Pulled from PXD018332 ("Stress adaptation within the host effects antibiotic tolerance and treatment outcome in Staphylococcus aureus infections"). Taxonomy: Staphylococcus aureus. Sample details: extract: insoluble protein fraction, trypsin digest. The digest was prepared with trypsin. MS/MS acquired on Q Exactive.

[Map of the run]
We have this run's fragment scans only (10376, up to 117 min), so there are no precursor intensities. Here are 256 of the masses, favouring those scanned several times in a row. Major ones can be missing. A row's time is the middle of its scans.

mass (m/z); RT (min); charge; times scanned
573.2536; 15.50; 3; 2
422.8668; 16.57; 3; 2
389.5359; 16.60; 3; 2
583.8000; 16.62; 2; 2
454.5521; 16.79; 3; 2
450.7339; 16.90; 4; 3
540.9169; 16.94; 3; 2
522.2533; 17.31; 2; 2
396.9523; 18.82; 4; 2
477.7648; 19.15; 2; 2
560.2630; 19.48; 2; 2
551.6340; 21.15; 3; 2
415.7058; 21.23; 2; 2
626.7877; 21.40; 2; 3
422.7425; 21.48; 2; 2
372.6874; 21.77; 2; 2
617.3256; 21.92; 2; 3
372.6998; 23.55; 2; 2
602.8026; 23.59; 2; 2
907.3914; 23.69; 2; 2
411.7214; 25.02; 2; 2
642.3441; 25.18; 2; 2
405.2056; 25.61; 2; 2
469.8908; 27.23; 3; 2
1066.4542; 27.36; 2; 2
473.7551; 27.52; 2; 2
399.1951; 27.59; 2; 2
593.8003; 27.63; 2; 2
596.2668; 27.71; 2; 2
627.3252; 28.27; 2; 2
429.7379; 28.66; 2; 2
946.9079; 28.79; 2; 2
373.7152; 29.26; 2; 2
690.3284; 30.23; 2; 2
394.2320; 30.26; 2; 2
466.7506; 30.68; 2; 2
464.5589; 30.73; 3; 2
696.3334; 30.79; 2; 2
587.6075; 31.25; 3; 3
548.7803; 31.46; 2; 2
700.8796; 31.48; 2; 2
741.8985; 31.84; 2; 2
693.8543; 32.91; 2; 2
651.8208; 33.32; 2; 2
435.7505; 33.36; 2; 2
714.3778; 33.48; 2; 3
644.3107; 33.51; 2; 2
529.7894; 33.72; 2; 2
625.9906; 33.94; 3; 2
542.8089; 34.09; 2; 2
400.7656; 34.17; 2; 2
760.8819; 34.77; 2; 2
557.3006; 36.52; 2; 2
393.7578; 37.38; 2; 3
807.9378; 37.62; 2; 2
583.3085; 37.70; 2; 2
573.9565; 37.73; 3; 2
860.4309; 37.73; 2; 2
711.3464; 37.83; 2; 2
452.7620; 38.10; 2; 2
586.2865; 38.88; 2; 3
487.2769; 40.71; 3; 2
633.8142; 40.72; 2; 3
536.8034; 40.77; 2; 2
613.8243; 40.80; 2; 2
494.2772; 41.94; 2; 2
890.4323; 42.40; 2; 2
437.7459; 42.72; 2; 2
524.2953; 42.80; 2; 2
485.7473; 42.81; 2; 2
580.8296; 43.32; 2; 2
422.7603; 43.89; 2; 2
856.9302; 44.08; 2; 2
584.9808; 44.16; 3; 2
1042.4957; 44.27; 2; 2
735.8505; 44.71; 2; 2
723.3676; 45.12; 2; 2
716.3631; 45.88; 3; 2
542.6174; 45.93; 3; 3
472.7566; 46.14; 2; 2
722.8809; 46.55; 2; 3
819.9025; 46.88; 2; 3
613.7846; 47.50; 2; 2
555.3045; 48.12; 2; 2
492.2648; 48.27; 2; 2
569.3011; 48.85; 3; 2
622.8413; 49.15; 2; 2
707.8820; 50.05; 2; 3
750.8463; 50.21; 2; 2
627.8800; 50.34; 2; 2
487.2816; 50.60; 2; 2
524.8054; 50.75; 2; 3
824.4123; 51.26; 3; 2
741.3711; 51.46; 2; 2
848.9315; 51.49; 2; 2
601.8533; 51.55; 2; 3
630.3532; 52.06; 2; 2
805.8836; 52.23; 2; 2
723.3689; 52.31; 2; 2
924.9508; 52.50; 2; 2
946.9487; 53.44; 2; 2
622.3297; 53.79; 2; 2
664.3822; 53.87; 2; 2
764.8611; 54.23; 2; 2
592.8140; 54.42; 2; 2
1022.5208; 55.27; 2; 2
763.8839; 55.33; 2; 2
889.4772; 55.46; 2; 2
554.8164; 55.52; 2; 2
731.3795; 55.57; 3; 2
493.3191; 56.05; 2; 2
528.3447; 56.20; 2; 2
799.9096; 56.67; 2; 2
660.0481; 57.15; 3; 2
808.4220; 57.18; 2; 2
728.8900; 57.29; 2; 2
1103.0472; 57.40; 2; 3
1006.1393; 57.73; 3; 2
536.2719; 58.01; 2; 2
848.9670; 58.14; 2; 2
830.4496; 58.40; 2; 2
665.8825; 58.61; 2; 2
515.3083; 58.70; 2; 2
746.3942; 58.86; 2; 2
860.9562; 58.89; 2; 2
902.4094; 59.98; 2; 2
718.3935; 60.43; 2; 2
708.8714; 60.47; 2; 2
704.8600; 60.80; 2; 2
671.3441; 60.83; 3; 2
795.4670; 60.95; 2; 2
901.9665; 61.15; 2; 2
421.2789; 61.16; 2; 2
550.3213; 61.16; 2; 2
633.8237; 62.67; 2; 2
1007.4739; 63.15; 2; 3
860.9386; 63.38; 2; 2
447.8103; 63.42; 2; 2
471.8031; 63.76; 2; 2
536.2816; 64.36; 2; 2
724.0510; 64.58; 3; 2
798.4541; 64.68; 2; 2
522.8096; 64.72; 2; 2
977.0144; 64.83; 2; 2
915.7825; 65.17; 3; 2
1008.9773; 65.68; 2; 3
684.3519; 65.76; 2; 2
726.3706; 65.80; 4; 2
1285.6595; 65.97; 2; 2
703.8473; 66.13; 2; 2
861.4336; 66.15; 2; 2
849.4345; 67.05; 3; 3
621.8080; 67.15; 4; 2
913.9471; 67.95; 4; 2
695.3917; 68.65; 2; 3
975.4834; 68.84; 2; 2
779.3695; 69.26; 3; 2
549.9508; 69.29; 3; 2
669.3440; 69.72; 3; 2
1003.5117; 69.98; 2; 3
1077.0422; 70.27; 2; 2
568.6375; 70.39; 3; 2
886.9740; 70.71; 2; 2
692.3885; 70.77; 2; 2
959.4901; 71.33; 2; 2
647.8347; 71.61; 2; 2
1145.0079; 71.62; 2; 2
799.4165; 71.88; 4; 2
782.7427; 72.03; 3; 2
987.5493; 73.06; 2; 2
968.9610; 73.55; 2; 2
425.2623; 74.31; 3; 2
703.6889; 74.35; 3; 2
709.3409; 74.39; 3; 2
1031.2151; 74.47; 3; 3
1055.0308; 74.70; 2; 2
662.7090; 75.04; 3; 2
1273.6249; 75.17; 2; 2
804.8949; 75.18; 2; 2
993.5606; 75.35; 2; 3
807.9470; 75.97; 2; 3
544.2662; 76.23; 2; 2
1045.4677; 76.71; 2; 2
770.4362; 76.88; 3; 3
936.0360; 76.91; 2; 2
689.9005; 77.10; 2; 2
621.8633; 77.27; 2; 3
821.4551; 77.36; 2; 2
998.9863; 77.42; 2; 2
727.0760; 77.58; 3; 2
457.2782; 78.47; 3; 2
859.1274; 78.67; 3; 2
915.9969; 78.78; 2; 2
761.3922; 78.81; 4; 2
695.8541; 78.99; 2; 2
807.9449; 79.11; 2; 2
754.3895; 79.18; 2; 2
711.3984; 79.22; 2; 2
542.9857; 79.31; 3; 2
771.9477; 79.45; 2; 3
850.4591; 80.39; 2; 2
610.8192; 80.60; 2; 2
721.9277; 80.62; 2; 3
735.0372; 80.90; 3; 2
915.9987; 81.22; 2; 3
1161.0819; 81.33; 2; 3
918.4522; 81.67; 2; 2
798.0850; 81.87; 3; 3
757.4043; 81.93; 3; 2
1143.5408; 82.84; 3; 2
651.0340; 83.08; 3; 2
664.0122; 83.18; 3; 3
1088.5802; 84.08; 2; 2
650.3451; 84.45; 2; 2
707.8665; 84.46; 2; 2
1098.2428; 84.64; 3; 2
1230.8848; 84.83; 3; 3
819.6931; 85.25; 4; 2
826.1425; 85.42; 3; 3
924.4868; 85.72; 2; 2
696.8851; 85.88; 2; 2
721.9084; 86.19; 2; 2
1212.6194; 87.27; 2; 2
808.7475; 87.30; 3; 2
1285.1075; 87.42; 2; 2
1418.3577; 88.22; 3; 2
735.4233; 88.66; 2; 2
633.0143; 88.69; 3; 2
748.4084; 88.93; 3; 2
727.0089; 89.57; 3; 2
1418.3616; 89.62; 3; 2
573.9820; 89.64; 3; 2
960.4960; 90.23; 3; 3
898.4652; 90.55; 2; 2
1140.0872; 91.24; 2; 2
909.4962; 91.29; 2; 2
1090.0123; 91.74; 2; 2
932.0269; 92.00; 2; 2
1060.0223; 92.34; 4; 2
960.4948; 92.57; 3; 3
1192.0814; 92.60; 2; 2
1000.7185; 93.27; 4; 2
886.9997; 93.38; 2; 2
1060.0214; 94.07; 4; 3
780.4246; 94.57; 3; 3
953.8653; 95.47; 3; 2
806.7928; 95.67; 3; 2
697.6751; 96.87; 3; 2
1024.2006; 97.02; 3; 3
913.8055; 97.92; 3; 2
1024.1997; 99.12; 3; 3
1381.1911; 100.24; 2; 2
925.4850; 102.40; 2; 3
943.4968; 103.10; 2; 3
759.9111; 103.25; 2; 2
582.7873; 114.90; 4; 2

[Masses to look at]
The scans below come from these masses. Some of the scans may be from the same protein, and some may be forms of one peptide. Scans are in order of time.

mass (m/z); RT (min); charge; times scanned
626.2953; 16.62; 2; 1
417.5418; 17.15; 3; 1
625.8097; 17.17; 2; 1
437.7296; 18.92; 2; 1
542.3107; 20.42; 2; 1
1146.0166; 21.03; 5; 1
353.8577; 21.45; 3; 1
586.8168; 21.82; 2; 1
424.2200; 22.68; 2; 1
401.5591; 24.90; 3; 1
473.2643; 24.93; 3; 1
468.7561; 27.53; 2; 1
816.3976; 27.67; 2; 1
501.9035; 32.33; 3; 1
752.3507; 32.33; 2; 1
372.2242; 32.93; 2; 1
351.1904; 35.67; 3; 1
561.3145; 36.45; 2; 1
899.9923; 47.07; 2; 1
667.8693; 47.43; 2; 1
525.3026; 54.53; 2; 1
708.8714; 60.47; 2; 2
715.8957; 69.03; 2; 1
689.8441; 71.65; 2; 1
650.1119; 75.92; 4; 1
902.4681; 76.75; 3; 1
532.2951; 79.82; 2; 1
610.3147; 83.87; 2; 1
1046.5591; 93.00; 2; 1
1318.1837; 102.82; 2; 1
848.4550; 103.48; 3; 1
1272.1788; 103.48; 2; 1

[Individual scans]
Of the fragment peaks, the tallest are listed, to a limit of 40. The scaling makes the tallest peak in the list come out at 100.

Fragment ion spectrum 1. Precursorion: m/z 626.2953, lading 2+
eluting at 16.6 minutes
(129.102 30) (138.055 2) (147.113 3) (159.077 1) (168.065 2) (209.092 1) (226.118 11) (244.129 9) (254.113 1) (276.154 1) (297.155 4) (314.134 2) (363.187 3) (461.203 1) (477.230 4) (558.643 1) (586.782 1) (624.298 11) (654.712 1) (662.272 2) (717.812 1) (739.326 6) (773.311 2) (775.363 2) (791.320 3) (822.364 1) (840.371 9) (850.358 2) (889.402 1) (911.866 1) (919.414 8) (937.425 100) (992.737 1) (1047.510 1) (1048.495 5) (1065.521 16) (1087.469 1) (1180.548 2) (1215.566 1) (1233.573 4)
Peptide: ADKPTDFNSEK
Match confidence: 99%
From: Foldase protein PrsA (prsA, P60747)
Peak annotations: 129.102 y1-18, 147.113 y1, 159.077 a2, 244.129 internal DK, 276.154 y2, 297.155 b3-18, 314.134 internal PTD, 363.187 y3, 461.203 internal PTDF, 477.230 y4, 624.298 y5, 739.326 y6, 775.363 b7, 822.364 y7-18, 840.371 y7, 889.402 b8, 919.414 y8-18, 937.425 y8, 1047.510 y9-18, 1048.495 y9-17, 1065.521 y9, 1087.469 b10-18, 1180.548 y10

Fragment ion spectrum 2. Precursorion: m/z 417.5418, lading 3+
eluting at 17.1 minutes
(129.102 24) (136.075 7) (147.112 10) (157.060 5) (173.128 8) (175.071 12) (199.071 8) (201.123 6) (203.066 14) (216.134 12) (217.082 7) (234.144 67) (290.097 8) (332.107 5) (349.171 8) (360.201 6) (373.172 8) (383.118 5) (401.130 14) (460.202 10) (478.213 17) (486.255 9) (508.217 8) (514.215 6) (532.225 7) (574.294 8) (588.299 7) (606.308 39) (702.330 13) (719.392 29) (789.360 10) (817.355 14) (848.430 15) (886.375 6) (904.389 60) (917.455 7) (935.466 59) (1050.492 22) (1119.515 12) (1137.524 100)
Peptide: ISDSEIKEDSK
Match confidence: 99%
From: Foldase protein PrsA (prsA, P60747)
Peak annotations: 129.102 y1-18, 147.112 y1, 173.128 a2, 175.071 internal SD-28, 199.071 internal SE-18, 201.123 b2, 203.066 internal SD, 216.134 y2-18, 217.082 internal SE, 234.144 y2, 290.097 internal SDS, 332.107 internal DSE, 349.171 y3, 360.201 y6^2, 373.172 internal KED, 460.202 y4-18, 478.213 y4, 486.255 internal IKED, 514.215 b5-18, 532.225 b5, 588.299 y5-18, 606.308 y5, 719.392 y6, 848.430 y7, 917.455 y8-18, 935.466 y8, 1050.492 y9, 1119.515 y10-18, 1137.524 y10

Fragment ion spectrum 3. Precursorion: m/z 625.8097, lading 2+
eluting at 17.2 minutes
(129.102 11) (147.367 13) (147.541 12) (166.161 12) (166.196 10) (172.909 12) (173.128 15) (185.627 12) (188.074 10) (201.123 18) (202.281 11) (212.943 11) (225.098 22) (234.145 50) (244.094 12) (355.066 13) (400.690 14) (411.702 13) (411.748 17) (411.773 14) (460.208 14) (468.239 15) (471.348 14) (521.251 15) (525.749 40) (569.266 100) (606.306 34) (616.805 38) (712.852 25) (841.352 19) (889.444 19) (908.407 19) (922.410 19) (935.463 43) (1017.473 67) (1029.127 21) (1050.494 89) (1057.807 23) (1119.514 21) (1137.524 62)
Same neutral mass as scan 2, in a different charge state and at about the same time. The peaks in common include that scan's b2, y2, y5, y8, y9 and y10.
Peptide: ISDSEIKEDSK
Match confidence: 99%
From: Foldase protein PrsA (prsA, P60747)
Peak annotations: 129.102 y1-18, 173.128 a2, 201.123 b2, 234.145 y2, 460.208 y4-18, 468.239 y8^2, 525.749 y9^2, 569.266 y10^2, 606.306 y5, 616.805 precursor-18^2, 935.463 y8, 1017.473 b9, 1050.494 y9, 1119.514 y10-18, 1137.524 y10

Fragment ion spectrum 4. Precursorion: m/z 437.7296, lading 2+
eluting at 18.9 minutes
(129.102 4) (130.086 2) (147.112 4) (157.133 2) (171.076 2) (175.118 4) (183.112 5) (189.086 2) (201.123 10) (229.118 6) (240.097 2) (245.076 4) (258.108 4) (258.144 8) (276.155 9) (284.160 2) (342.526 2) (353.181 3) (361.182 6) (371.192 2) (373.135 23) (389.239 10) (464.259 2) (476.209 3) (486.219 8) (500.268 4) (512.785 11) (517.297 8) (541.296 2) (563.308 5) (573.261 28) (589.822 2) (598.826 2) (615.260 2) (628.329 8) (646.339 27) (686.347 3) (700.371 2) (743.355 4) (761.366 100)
Peptide: IDEQIEK
Match confidence: 99%
From: Foldase protein PrsA (prsA, P60747)
Peak annotations: 129.102 y1-18, 130.086 y1-17, 147.112 y1, 201.123 a2, 229.118 b2, 240.097 internal EQ-18, 245.076 internal DE, 258.108 internal EQ, 258.144 y2-18, 276.155 y2, 353.181 internal EQI-18, 371.192 internal EQI, 373.135 internal DEQ, 389.239 y3, 486.219 b4, 500.268 y4-17, 517.297 y4, 628.329 y5-18, 646.339 y5, 743.355 y6-18, 761.366 y6

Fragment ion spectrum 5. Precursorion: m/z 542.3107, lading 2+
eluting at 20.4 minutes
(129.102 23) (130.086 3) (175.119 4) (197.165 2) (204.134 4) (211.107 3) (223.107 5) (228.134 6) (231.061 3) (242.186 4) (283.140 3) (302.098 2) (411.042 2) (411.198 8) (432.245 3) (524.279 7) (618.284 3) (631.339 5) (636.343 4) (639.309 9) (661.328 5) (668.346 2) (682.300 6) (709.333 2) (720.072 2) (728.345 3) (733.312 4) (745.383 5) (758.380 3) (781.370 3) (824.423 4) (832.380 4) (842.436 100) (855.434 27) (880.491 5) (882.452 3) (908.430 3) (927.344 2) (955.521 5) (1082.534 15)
Peptide: KIPNAQIDGK
Match confidence: 99%
From: O-acetyltransferase OatA (oatA, Q99R71)
Peak annotations: 129.102 y1-18, 130.086 y1-17, 204.134 y2, 242.186 b2, 283.140 internal PNA, 411.198 internal PNAQ, 432.245 y4, 524.279 internal PNAQI, 631.339 y6, 639.309 internal PNAQID, 745.383 y7, 824.423 y8-18, 842.436 y8, 880.491 b8, 955.521 y9

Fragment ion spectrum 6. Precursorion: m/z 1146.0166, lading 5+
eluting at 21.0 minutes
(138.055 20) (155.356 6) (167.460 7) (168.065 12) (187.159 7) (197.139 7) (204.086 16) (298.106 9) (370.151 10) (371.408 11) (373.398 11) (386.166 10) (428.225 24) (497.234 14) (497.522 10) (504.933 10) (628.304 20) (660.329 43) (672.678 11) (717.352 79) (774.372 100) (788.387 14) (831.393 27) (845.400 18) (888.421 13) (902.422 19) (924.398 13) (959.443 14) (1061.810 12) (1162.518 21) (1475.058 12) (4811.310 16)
Peptide: no reliable match

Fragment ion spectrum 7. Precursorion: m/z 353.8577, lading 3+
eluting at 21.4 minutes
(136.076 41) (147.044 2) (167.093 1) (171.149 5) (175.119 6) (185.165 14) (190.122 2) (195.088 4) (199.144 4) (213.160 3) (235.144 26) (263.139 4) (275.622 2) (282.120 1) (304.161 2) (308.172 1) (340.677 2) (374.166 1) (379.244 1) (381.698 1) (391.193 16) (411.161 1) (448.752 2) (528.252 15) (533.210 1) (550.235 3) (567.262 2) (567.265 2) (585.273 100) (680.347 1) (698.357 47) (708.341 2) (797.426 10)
Peptide: YVVIGHSER
Match confidence: 99%
From: Triosephosphate isomerase (tpiA, P68823)
Peak annotations: 136.076 imm(Y), 167.093 internal GH-28, 171.149 internal VV-28, 175.119 y1, 185.165 internal VI-28, 195.088 internal GH, 199.144 internal VV, 213.160 internal VI, 235.144 a2, 263.139 b2, 282.120 internal GHS, 304.161 y2, 308.172 internal IGH, 340.677 y6-18^2, 374.166 y3-17, 391.193 y3, 411.161 internal GHSE, 448.752 y8^2, 528.252 y4, 567.262 y5-18, 585.273 y5, 680.347 y6-18, 698.357 y6, 797.426 y7

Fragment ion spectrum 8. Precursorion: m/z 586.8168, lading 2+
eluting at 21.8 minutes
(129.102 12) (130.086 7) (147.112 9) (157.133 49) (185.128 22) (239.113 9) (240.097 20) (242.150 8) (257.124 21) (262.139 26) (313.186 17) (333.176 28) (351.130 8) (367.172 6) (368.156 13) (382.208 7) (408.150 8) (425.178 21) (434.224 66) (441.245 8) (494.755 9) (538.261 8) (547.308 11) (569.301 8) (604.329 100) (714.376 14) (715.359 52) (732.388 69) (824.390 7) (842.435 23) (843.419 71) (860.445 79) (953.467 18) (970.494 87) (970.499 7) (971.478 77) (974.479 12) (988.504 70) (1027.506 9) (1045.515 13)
Peptide: ALQQQGLTADK
Match confidence: 99%
From: Foldase protein PrsA (prsA, P60747)
Peak annotations: 129.102 y1-18, 130.086 y1-17, 147.112 y1, 157.133 a2, 185.128 b2, 242.150 internal LQ, 257.124 internal QQ, 262.139 y2, 313.186 b3, 333.176 y3, 434.224 y4, 441.245 b4, 494.755 y9^2, 547.308 y5, 569.301 b5, 604.329 y6, 714.376 y7-18, 715.359 y7-17, 732.388 y7, 842.435 y8-18, 843.419 y8-17, 860.445 y8, 970.494 y9-18, 971.478 y9-17, 988.504 y9

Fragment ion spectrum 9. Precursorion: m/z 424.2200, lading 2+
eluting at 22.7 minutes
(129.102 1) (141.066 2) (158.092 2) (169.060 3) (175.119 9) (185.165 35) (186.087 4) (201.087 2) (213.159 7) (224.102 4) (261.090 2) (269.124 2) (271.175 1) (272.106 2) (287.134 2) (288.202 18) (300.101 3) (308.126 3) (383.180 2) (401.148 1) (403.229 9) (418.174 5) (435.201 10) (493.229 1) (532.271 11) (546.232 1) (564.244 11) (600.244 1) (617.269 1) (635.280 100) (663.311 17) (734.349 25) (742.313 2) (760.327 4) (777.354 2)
Peptide: IVAEMER
Match confidence: 99%
From: DNA translocase FtsK (ftsK, P64164)
Peak annotations: 158.092 y1-17, 175.119 y1, 185.165 a2, 201.087 internal AE, 213.159 b2, 261.090 internal EM, 287.134 y2-17, 418.174 y3-17, 435.201 y3, 546.232 y4-18, 564.244 y4, 617.269 y5-18, 635.280 y5, 734.349 y6

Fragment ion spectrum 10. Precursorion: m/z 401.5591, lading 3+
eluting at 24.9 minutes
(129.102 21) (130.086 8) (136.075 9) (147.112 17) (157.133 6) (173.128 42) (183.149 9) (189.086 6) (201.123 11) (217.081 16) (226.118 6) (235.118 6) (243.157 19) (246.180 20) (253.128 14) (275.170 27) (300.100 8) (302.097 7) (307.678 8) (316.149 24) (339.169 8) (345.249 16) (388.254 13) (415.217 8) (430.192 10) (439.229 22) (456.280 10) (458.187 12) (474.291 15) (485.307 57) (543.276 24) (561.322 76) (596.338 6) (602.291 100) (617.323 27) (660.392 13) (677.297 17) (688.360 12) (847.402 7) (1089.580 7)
Peptide: LKDGEVSEVVK
Match confidence: 99%
From: Foldase protein PrsA (prsA, P60747)
Peak annotations: 129.102 y1-18, 130.086 y1-17, 147.112 y1, 173.128 y3^2, 246.180 y2, 302.097 internal DGE, 316.149 internal EVS, 345.249 y3, 415.217 y8-17^2, 430.192 internal KDGE, 456.280 y4-18, 474.291 y4, 543.276 b5, 561.322 y5, 660.392 y6, 1089.580 y10

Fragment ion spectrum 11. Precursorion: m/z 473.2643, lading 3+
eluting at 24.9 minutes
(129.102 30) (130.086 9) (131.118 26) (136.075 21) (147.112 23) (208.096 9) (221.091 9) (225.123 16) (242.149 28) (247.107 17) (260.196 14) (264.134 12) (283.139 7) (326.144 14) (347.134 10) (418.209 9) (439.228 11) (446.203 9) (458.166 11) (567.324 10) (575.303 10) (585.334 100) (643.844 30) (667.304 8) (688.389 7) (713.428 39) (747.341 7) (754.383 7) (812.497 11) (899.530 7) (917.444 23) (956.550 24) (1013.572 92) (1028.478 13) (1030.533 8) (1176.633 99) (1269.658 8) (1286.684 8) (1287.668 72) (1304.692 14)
Peptide: IQYGGSVKPNNIK
Match confidence: 99%
From: Triosephosphate isomerase (tpiA, P68823)
Peak annotations: 129.102 y1-18, 130.086 y1-17, 136.075 imm(Y), 147.112 y1, 221.091 internal YG, 225.123 b2-17, 242.149 b2, 260.196 y2, 326.144 internal PNN, 439.228 internal PNNI, 585.334 y5, 643.844 y12-18^2, 713.428 y6, 812.497 y7, 899.530 y8, 956.550 y9, 1013.572 y10, 1176.633 y11, 1286.684 y12-18, 1287.668 y12-17, 1304.692 y12

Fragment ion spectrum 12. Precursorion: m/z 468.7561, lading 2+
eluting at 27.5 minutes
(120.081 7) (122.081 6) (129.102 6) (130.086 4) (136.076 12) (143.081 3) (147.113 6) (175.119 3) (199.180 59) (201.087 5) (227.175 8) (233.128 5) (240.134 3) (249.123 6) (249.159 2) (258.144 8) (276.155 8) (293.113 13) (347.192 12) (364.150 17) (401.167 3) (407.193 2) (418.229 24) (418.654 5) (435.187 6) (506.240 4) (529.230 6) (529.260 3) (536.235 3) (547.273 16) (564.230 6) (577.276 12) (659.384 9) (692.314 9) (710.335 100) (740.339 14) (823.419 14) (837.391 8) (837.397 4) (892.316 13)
Peptide: LIYEAAEK
Match confidence: 99%
From: O-acetyltransferase OatA (oatA, Q99R71)
Peak annotations: 129.102 y1-18, 130.086 y1-17, 136.076 imm(Y), 143.081 internal AA, 147.113 y1, 199.180 a2, 201.087 internal EA, 227.175 b2, 258.144 y2-18, 276.155 y2, 293.113 internal YE, 347.192 y3, 364.150 internal YEA, 401.167 internal EAAE, 418.229 y4, 435.187 internal YEAA, 529.260 y5-18, 547.273 y5, 710.335 y6, 823.419 y7

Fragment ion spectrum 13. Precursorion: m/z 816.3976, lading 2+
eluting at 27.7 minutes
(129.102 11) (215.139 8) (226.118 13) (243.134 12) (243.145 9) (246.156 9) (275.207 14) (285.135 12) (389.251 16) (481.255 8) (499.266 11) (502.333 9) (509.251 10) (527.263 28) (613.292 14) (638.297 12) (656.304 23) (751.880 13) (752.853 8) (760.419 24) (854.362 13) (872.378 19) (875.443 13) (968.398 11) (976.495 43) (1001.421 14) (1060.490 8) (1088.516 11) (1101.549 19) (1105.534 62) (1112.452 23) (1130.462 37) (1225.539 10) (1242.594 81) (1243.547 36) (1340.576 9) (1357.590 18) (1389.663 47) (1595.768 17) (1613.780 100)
Peptide: ELFHETDEEINKK
Match confidence: 99%
From: Triosephosphate isomerase (tpiA, P68823)
Peak annotations: 129.102 y1-18, 215.139 a2, 243.134 b2, 243.145 internal NK, 275.207 y2, 285.135 internal FH, 389.251 y3, 499.266 a4, 502.333 y4, 509.251 b4-18, 527.263 b4, 613.292 y10-17^2, 638.297 b5-18, 656.304 b5, 751.880 y12^2, 760.419 y6, 854.362 b7-18, 872.378 b7, 875.443 y7, 976.495 y8, 1001.421 b8, 1088.516 y9-17, 1105.534 y9, 1112.452 b9-18, 1130.462 b9, 1225.539 b10-18, 1242.594 y10, 1243.547 b10, 1357.590 b11, 1389.663 y11

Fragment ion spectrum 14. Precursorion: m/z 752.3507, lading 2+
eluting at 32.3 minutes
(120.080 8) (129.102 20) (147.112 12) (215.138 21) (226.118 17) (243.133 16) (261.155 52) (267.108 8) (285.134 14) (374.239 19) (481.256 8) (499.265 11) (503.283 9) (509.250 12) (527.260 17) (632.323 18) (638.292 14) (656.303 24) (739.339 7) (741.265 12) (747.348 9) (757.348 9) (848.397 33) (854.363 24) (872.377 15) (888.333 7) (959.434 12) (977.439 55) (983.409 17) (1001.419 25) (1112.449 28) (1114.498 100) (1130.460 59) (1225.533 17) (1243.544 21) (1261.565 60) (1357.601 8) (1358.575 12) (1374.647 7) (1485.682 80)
Against scan 13, this peptide measures about 128.09 Da lighter. Recurring here: that scan's b2, b4, b5, b7, b8, b9 and b10. Moved by the same mass: scan 13's y2 to 147.112 (y1 here), y3 to 261.155 (y2 here), y4 to 374.239 (y3 here), y6 to 632.323 (y5 here), y7 to 747.348 (y6 here).
Peptide: ELFHETDEEINK
Match confidence: 99%
From: Triosephosphate isomerase (tpiA, P68823)
Peak annotations: 120.080 imm(F), 129.102 y1-18, 147.112 y1, 215.138 a2, 243.133 b2, 261.155 y2, 267.108 internal HE, 285.134 internal FH, 374.239 y3, 499.265 a4, 503.283 y4, 509.250 b4-18, 527.260 b4, 632.323 y5, 638.292 b5-18, 656.303 b5, 739.339 b6-18, 747.348 y6, 757.348 b6, 848.397 y7, 854.363 b7-18, 872.377 b7, 959.434 y8-18, 977.439 y8, 983.409 b8-18, 1001.419 b8, 1112.449 b9-18, 1114.498 y9, 1130.460 b9, 1225.533 b10-18, 1243.544 b10, 1261.565 y10, 1374.647 y11

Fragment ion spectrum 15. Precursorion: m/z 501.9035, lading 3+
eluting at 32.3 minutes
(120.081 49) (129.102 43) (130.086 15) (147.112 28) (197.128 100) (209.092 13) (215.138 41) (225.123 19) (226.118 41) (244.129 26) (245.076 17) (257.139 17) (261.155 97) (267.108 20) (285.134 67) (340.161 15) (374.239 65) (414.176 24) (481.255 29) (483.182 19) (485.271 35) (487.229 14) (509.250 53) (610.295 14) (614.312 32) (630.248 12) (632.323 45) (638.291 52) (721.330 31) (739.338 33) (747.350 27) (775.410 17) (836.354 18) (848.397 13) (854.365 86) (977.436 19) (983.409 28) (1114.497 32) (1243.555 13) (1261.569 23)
The same neutral mass as scan 14, at another charge and at about the same time. Shared peaks include that scan's y2, y3, y5, y6, y7, y8, y9 and y10.
Peptide: ELFHETDEEINK
Match confidence: 99%
From: Triosephosphate isomerase (tpiA, P68823)
Peak annotations: 120.081 imm(F), 129.102 y1-18, 130.086 y1-17, 147.112 y1, 215.138 a2, 225.123 b2-18, 244.129 y2-17, 245.076 internal DE, 257.139 internal FH-28, 261.155 y2, 267.108 internal HE, 285.134 internal FH, 374.239 y3, 414.176 internal FHE, 483.182 internal HETD, 485.271 y4-18, 509.250 b4-18, 614.312 y5-18, 632.323 y5, 638.291 b5-18, 739.338 b6-18, 747.350 y6, 848.397 y7, 854.365 b7-18, 977.436 y8, 983.409 b8-18, 1114.497 y9, 1243.555 b10, 1261.569 y10

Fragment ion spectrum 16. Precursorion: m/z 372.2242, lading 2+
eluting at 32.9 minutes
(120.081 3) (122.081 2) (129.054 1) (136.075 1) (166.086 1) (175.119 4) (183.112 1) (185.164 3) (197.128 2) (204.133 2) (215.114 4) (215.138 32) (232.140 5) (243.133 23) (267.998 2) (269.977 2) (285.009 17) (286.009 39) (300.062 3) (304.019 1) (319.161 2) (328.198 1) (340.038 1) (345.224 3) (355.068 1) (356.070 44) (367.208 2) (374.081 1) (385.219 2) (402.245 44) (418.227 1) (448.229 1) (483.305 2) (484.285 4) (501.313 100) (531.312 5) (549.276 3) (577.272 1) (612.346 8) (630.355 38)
Peptide: LEVGLGR
Match confidence: 99%
From: DNA translocase FtsK (ftsK, P64164)
Peak annotations: 175.119 y1, 215.114 y2-17, 215.138 a2, 232.140 y2, 243.133 b2, 328.198 y3-17, 345.224 y3, 385.219 y4-17, 402.245 y4, 484.285 y5-17, 501.313 y5, 612.346 y6-18, 630.355 y6

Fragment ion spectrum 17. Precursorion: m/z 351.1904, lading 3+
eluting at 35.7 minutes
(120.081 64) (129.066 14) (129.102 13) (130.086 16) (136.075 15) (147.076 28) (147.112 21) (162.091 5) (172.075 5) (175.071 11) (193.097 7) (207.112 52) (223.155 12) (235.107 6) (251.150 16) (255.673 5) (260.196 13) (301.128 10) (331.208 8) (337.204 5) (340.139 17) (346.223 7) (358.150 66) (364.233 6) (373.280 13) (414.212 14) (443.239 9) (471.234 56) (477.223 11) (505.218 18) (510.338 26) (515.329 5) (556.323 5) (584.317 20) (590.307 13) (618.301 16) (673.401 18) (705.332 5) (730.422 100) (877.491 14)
Peptide: SSFGYHIIK
Match confidence: 99%
From: Foldase protein PrsA (prsA, P60747)
Peak annotations: 120.081 imm(F), 129.102 y1-18, 130.086 y1-17, 136.075 imm(Y), 147.076 a2, 147.112 y1, 175.071 b2, 207.112 internal SF-28, 223.155 internal HI-28, 235.107 internal SF, 251.150 internal HI, 255.673 y4^2, 260.196 y2, 301.128 internal YH, 337.204 y5^2, 358.150 internal GYH, 364.233 internal HII, 373.280 y3, 414.212 internal YHI, 471.234 internal GYHI, 505.218 internal FGYH, 510.338 y4, 673.401 y5, 730.422 y6, 877.491 y7

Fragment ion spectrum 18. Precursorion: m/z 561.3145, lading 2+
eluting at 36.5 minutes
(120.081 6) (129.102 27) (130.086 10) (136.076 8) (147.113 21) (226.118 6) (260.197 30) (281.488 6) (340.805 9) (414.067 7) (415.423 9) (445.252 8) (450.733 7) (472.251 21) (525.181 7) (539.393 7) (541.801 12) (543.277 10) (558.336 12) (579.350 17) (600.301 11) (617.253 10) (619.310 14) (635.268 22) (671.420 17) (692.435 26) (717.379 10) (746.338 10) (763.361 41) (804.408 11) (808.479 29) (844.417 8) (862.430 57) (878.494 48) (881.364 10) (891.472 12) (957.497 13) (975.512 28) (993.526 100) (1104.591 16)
Peptide: KDGELGYVLK
Match confidence: 99%
From: Foldase protein PrsA (prsA, P60747)
Peak annotations: 129.102 y1-18, 130.086 y1-17, 136.076 imm(Y), 147.113 y1, 226.118 b2-18, 260.197 y2, 543.277 b5, 579.350 y5, 600.301 b6, 692.435 y6, 746.338 b7-17, 763.361 b7, 844.417 b8-18, 862.430 b8, 878.494 y8, 957.497 b9-18, 975.512 b9, 993.526 y9

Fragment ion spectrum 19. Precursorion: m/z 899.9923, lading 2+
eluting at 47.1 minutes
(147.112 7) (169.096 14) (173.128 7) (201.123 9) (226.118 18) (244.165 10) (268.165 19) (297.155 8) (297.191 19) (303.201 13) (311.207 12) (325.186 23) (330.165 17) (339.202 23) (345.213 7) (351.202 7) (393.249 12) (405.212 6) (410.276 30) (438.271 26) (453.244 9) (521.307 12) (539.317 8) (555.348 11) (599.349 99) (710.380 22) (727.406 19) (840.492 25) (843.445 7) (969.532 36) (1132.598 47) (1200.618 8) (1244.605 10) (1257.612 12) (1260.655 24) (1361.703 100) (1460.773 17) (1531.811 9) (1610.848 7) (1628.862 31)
Peptide: IGPAVTQYEIQPAQGVK
Match confidence: 99%
From: DNA translocase FtsK (ftsK, P64164)
Peak annotations: 147.112 y1, 169.096 internal PA, 226.118 internal QP, 268.165 b3, 297.155 internal QPA, 303.201 y3, 311.207 a4, 325.186 internal GPAV, 339.202 b4, 410.276 a5, 438.271 b5, 453.244 internal PAQGV, 521.307 b6-18, 539.317 b6, 599.349 y6, 710.380 y7-17, 727.406 y7, 840.492 y8, 843.445 y16^2, 969.532 y9, 1132.598 y10, 1200.618 b11, 1260.655 y11, 1361.703 y12, 1460.773 y13, 1531.811 y14, 1610.848 y15-18, 1628.862 y15
Looks chimeric with: SIEVISEAHDYPITPK [z=2] - 201.123 b2, 244.165 y2, 330.165 b3, 345.213 y3, 555.348 y5, 1257.612 y11

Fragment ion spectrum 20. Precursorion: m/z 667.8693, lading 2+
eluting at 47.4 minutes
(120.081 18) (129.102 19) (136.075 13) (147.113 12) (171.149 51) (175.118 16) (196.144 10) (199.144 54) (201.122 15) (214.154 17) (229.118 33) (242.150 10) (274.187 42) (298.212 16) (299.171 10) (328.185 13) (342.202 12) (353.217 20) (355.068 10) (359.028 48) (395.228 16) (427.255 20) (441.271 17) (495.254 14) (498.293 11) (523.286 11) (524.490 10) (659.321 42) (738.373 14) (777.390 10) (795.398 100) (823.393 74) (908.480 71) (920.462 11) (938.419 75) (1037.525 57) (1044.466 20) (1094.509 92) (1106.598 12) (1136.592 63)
Peptide: VVVELGTNGAFTK
Match confidence: 99%
From: O-acetyltransferase OatA (oatA, Q99R71)
Peak annotations: 120.081 imm(F), 129.102 y1-18, 147.113 y1, 171.149 a2, 199.144 b2, 201.122 internal VE-28, 229.118 internal VE, 298.212 b3, 328.185 internal VVE, 342.202 internal VEL, 395.228 y3, 427.255 b4, 441.271 internal VVEL, 523.286 y5, 738.373 y7, 777.390 y8-18, 795.398 y8, 908.480 y9, 1037.525 y10, 1136.592 y11

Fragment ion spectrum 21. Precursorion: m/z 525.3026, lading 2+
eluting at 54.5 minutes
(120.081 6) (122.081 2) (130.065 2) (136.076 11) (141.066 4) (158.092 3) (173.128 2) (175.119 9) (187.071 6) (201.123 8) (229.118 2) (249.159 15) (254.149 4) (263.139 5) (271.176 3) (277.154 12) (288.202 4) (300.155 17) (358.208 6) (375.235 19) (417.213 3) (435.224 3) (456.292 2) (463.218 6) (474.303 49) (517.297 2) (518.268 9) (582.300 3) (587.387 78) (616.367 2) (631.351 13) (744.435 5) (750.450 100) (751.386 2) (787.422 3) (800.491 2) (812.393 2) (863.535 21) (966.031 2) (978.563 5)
Peptide: ADIYLVSIR
Match confidence: 99%
From: O-acetyltransferase OatA (oatA, Q99R71)
Peak annotations: 136.076 imm(Y), 158.092 y1-17, 173.128 internal SI-28, 175.119 y1, 187.071 b2, 201.123 internal SI, 229.118 internal DI, 249.159 internal IY-28, 271.176 y2-17, 277.154 internal IY, 288.202 y2, 300.155 b3, 358.208 y3-17, 375.235 y3, 435.224 a4, 456.292 y4-18, 463.218 b4, 474.303 y4, 587.387 y5, 750.450 y6, 863.535 y7, 978.563 y8

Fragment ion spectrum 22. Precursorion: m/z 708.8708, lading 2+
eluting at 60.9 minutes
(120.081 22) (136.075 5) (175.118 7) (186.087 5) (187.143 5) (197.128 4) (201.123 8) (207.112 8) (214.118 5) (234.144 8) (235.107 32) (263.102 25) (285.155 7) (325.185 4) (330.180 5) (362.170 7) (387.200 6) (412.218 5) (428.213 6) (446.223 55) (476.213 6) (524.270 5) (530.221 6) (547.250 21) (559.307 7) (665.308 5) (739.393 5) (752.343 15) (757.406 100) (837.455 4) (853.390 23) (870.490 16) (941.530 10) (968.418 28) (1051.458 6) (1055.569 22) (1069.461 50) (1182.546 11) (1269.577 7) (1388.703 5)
Peptide: DFVNALPTLPDSK
Match confidence: 99%
From: Triosephosphate isomerase (tpiA, P68823)
Peak annotations: 120.081 imm(F), 186.087 internal NA, 214.118 internal VN, 234.144 y2, 235.107 a2, 263.102 b2, 285.155 internal VNA, 362.170 b3, 428.213 y4-18, 446.223 y4, 476.213 b4, 524.270 internal PTLPD, 530.221 b5-17, 547.250 b5, 559.307 y5, 739.393 y7-18, 757.406 y7, 870.490 y8, 941.530 y9, 1055.569 y10
Looks chimeric with: FSITDTSMMLDR [z=2] - 175.118 y1, 665.308 b6, 752.343 b7, 853.390 y7, 968.418 y8, 1069.461 y9, 1182.546 y10, 1269.577 y11

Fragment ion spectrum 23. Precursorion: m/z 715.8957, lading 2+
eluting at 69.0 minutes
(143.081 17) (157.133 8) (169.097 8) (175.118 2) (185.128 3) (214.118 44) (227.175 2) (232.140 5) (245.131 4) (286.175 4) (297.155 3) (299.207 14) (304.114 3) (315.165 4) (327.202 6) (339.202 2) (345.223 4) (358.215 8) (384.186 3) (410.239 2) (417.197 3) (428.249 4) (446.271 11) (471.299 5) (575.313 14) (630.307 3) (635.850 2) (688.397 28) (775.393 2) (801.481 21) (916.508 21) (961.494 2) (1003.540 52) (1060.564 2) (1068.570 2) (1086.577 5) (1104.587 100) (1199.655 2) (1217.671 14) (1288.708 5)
Peptide: no reliable match

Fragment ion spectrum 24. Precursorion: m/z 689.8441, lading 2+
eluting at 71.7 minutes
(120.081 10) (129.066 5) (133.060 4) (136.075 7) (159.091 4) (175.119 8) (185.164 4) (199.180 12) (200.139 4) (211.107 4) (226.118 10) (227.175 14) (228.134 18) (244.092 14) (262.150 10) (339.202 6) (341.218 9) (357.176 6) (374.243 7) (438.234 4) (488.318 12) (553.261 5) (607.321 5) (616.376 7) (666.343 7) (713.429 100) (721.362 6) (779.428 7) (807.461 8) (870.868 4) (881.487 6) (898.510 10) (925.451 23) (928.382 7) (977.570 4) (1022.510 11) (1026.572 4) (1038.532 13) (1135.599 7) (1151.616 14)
Peptide: DQLNELLDSFGK
Match confidence: 99%
From: O-acetyltransferase OatA (oatA, Q99R71)
Peak annotations: 120.081 imm(F), 244.092 b2, 357.176 b3, 438.234 y4, 553.261 y5, 666.343 y6, 779.428 y7, 1022.510 y9, 1135.599 y10

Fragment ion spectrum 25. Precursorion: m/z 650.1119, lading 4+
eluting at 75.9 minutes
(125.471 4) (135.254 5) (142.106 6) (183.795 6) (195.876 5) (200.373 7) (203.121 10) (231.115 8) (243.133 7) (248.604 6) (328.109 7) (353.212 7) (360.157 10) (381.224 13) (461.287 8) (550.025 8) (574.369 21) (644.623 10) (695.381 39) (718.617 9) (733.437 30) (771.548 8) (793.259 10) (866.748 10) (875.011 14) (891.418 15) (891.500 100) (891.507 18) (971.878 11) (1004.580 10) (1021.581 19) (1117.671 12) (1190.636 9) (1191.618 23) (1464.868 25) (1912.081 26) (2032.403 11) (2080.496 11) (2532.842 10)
Peptide: MVELNVYNGIPHLLIPVVTNPHK
Match confidence: 90%
From: DNA translocase FtsK (ftsK, P64164)
Peak annotations: 203.121 a2, 231.115 b2, 360.157 b3, 381.224 y3, 461.287 internal IPHL, 574.369 internal PHLLI, 695.381 y6, 875.011 y16^2, 891.507 y8, 1004.580 y9, 1117.671 y10, 1464.868 y13, 1912.081 y17

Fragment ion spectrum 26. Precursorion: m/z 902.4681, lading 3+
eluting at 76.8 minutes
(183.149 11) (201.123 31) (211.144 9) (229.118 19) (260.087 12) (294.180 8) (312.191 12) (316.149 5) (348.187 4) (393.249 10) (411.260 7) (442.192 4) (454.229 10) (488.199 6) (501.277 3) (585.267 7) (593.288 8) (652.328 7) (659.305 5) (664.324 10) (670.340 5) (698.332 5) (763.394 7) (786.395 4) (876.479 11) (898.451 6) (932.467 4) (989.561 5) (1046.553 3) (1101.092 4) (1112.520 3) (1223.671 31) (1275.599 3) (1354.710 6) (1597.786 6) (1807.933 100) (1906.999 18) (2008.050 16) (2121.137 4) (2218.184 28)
Peptide: DISGDPITVPLNEMPHLLVAGSTGSGK
Match confidence: 99%
From: DNA translocase FtsK (ftsK, P64164)
Peak annotations: 183.149 internal PI-28, 201.123 a2, 211.144 internal PI, 229.118 b2, 260.087 internal SGD, 294.180 internal PIT-18, 312.191 internal PIT, 316.149 b3, 348.187 y4, 411.260 internal PITV, 454.229 internal PLNE, 488.199 b5, 585.267 internal PLNEM, 593.288 y7, 664.324 y8, 670.340 a7, 698.332 b7, 763.394 y9, 876.479 y10, 898.451 b9, 989.561 y11, 1101.092 y22-17^2, 1223.671 y13, 1354.710 y14, 1597.786 y16, 1807.933 y18, 1906.999 y19, 2008.050 y20, 2121.137 y21, 2218.184 y22

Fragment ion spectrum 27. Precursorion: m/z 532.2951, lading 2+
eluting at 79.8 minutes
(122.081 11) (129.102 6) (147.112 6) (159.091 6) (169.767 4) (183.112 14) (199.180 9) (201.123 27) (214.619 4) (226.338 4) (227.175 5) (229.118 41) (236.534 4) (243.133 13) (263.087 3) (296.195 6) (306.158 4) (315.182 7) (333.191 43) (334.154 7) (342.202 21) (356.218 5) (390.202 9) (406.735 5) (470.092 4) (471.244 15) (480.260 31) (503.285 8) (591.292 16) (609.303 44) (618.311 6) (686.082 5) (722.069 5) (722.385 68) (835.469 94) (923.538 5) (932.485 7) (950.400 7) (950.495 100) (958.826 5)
Peptide: IDLLEFWK
Match confidence: 99%
From: O-acetyltransferase OatA (oatA, Q99R71)
Peak annotations: 129.102 y1-18, 147.112 y1, 159.091 imm(W), 199.180 internal LL-28, 201.123 a2, 227.175 internal LL, 229.118 b2, 243.133 internal LE, 306.158 internal FW-28, 315.182 y2-18, 333.191 y2, 334.154 internal FW, 342.202 b3, 356.218 internal LLE, 390.202 internal LEF, 471.244 internal DLLE, 480.260 y3, 503.285 internal LLEF, 591.292 y4-18, 609.303 y4, 722.385 y5, 835.469 y6, 932.485 y7-18, 950.495 y7

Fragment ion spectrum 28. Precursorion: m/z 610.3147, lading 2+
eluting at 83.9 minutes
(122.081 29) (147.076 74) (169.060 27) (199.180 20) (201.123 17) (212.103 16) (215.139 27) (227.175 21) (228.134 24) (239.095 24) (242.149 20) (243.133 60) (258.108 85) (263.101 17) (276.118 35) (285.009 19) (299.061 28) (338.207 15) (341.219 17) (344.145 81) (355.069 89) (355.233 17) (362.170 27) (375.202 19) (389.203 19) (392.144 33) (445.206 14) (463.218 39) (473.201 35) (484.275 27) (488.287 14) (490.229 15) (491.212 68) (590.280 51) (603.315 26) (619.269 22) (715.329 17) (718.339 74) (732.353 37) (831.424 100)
Peptide: VEDFVQLLEGA
Match confidence: 99%
From: Triosephosphate isomerase (tpiA, P68823)
Peak annotations: 147.076 y2, 199.180 internal LL-28, 201.123 a2, 215.139 internal LE-28, 227.175 internal LL, 228.134 internal VQ, 242.149 internal QL, 243.133 internal LE, 258.108 y3-18, 263.101 internal DF, 276.118 y3, 341.219 internal VQL, 344.145 b3, 355.233 internal QLL, 362.170 internal DFV, 375.202 internal FVQ, 389.203 y4, 392.144 internal EDF, 463.218 a4, 473.201 b4-18, 484.275 y5-18, 488.287 internal FVQL, 490.229 internal DFVQ, 491.212 b4, 590.280 b5, 718.339 b6, 831.424 b7

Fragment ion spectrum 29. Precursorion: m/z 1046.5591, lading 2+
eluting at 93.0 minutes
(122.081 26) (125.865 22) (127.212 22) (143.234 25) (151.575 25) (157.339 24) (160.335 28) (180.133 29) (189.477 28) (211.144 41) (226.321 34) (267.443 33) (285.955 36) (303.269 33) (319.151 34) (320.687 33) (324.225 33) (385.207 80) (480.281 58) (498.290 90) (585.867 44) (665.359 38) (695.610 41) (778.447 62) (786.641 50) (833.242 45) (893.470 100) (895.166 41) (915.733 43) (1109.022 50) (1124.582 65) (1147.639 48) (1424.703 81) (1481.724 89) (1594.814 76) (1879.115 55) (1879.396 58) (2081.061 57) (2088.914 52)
Peptide: SSPLLIGDSVMVDIGNVFTK
Match confidence: 90%
From: O-acetyltransferase OatA (oatA, Q99R71)
Peak annotations: 324.225 internal PLL, 385.207 b4, 480.281 b5-18, 498.290 b5, 665.359 y6, 778.447 y7, 893.470 y8, 1424.703 y13, 1481.724 y14, 1594.814 y15

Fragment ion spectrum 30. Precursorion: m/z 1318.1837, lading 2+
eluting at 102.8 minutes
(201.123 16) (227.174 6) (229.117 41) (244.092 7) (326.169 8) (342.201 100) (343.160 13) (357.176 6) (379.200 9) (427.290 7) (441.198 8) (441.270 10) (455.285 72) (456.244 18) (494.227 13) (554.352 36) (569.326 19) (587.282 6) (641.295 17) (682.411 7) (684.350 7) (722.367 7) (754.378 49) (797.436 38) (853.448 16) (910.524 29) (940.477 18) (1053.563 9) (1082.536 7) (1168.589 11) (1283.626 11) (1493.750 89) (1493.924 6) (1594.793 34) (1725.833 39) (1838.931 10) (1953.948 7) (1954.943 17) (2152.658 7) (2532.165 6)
Peptide: DILIVQDIMTPLDDLSVLFDTMK
Match confidence: 99%
From: Cytosolic protein containing multiple CBS domains (AS572_09580, A0A162FEW9)
Peak annotations: 201.123 a2, 227.174 internal IL, 229.117 b2, 244.092 internal QD, 326.169 internal PLD, 342.201 b3, 343.160 internal VQD, 357.176 internal QDI, 379.200 y3, 427.290 a4, 441.198 internal PLDD, 455.285 b4, 456.244 internal IVQD, 494.227 y4, 554.352 b5, 641.295 y5, 682.411 b6, 754.378 y6, 797.436 b7, 853.448 y7, 910.524 b8, 940.477 y8, 1053.563 y9, 1082.536 y19-17^2, 1168.589 y10, 1283.626 y11, 1493.750 y13, 1594.793 y14, 1725.833 y15, 1838.931 y16, 1953.948 y17

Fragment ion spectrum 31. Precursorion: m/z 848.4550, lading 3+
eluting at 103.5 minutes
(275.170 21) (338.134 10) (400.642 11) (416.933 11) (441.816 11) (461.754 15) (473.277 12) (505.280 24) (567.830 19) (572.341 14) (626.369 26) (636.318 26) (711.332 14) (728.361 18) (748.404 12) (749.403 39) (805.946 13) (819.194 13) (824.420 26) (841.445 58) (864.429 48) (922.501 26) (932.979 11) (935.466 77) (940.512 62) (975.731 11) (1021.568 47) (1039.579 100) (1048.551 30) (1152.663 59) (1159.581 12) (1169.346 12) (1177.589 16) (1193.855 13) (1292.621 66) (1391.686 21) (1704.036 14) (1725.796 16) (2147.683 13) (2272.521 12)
Peptide: QPELPYIVVIVDELADLMMVAGK
Match confidence: 99%
From: DNA translocase FtsK (ftsK, P64164)
Peak annotations: 275.170 y3, 338.134 b3-17, 473.277 internal PYIV, 505.280 y5, 572.341 internal PYIVV, 636.318 y6, 711.332 b6-17, 728.361 b6, 749.403 y7, 824.420 b7-17, 841.445 b7, 864.429 y8, 922.501 b8-18, 935.466 y9, 940.512 b8, 1021.568 b9-18, 1039.579 b9, 1048.551 y10, 1152.663 b10, 1159.581 y11-18, 1177.589 y11, 1292.621 y12, 1391.686 y13

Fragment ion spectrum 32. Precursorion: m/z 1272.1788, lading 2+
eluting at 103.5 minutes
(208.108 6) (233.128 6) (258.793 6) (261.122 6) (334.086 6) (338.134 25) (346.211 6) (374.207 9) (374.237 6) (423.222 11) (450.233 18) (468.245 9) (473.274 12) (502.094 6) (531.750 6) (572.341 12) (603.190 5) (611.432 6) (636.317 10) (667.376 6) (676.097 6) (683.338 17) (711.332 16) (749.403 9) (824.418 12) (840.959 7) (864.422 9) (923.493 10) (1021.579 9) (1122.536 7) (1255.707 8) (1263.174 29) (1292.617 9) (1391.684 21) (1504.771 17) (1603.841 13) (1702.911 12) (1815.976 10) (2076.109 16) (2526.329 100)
The same neutral mass as scan 31, in a different charge state and at about the same time. Recurring here: that scan's y6, y7, y8, y12 and y13.
Peptide: QPELPYIVVIVDELADLMMVAGK
Match confidence: 99%
From: DNA translocase FtsK (ftsK, P64164)
Peak annotations: 208.108 b2-18, 233.128 internal PY-28, 261.122 internal PY, 338.134 b3-17, 374.207 internal LPY, 374.237 y4, 450.233 b4-18, 468.245 b4, 473.274 internal PYIV, 572.341 internal PYIVV, 636.317 y6, 711.332 b6-17, 749.403 y7, 824.418 b7-17, 864.422 y8, 923.493 b8-17, 1021.579 b9-18, 1263.174 precursor-18^2, 1292.617 y12, 1391.684 y13, 1504.771 y14, 1603.841 y15, 1702.911 y16, 1815.976 y17, 2076.109 y19

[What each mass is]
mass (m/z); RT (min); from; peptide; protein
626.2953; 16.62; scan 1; ADKPTDFNSEK; prsA
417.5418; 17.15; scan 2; ISDSEIKEDSK; prsA
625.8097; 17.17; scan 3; ISDSEIKEDSK; prsA
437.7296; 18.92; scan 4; IDEQIEK; prsA
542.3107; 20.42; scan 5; KIPNAQIDGK; oatA
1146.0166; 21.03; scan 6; unknown; -
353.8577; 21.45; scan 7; YVVIGHSER; tpiA
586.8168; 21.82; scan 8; ALQQQGLTADK; prsA
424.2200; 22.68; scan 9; IVAEMER; ftsK
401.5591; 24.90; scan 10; LKDGEVSEVVK; prsA
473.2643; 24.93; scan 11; IQYGGSVKPNNIK; tpiA
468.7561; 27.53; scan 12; LIYEAAEK; oatA
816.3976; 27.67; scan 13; ELFHETDEEINKK; tpiA
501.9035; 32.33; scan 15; ELFHETDEEINK; tpiA
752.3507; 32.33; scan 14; ELFHETDEEINK; tpiA
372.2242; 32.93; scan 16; LEVGLGR; ftsK
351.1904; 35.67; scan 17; SSFGYHIIK; prsA
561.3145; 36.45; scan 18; KDGELGYVLK; prsA
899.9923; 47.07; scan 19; IGPAVTQYEIQPAQGVK; ftsK
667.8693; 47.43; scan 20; VVVELGTNGAFTK; oatA
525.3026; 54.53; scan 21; ADIYLVSIR; oatA
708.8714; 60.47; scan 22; DFVNALPTLPDSK; tpiA
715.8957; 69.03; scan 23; unknown; -
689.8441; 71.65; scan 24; DQLNELLDSFGK; oatA
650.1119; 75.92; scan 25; MVELNVYNGIPHLLIPVVTNPHK; ftsK
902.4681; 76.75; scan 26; DISGDPITVPLNEMPHLLVAGSTGSGK; ftsK
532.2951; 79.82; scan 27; IDLLEFWK; oatA
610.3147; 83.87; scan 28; VEDFVQLLEGA; tpiA
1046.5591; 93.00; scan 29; SSPLLIGDSVMVDIGNVFTK; oatA
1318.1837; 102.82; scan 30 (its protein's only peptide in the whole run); DILIVQDIMTPLDDLSVLFDTMK; Cytosolic protein containing multiple CBS domains (A0A162FEW9) (rests on one peptide)
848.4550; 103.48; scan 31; QPELPYIVVIVDELADLMMVAGK; ftsK
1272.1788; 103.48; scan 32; QPELPYIVVIVDELADLMMVAGK; ftsK

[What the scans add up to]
- Scans 1, 2, 3, 4, 8, 10, 17 and 18: 7 peptides of Foldase protein PrsA (prsA, P60747). These scans cover residues 81-87, 101-111, 132-142, 200-209 and 223-253 of its 320 residues.
- Scans 5, 12, 20, 21, 24, 27 and 29: 7 peptides of O-acetyltransferase OatA (oatA, Q99R71). These scans cover residues 74-81, 445-474, 500-533 and 545-552 of its 603 residues.
- Scans 7, 11, 13, 14, 15, 22 and 28: 6 peptides of Triosephosphate isomerase (tpiA, P68823). These scans cover residues 21-33, 92-100, 102-114, 210-222 and 242-252 of its 253 residues.
- Scans 9, 16, 19, 25, 26, 31 and 32: 6 peptides of DNA translocase FtsK (ftsK, P64164). These scans cover residues 367-383, 443-476, 505-527, 535-541 and 572-594 of its 788 residues.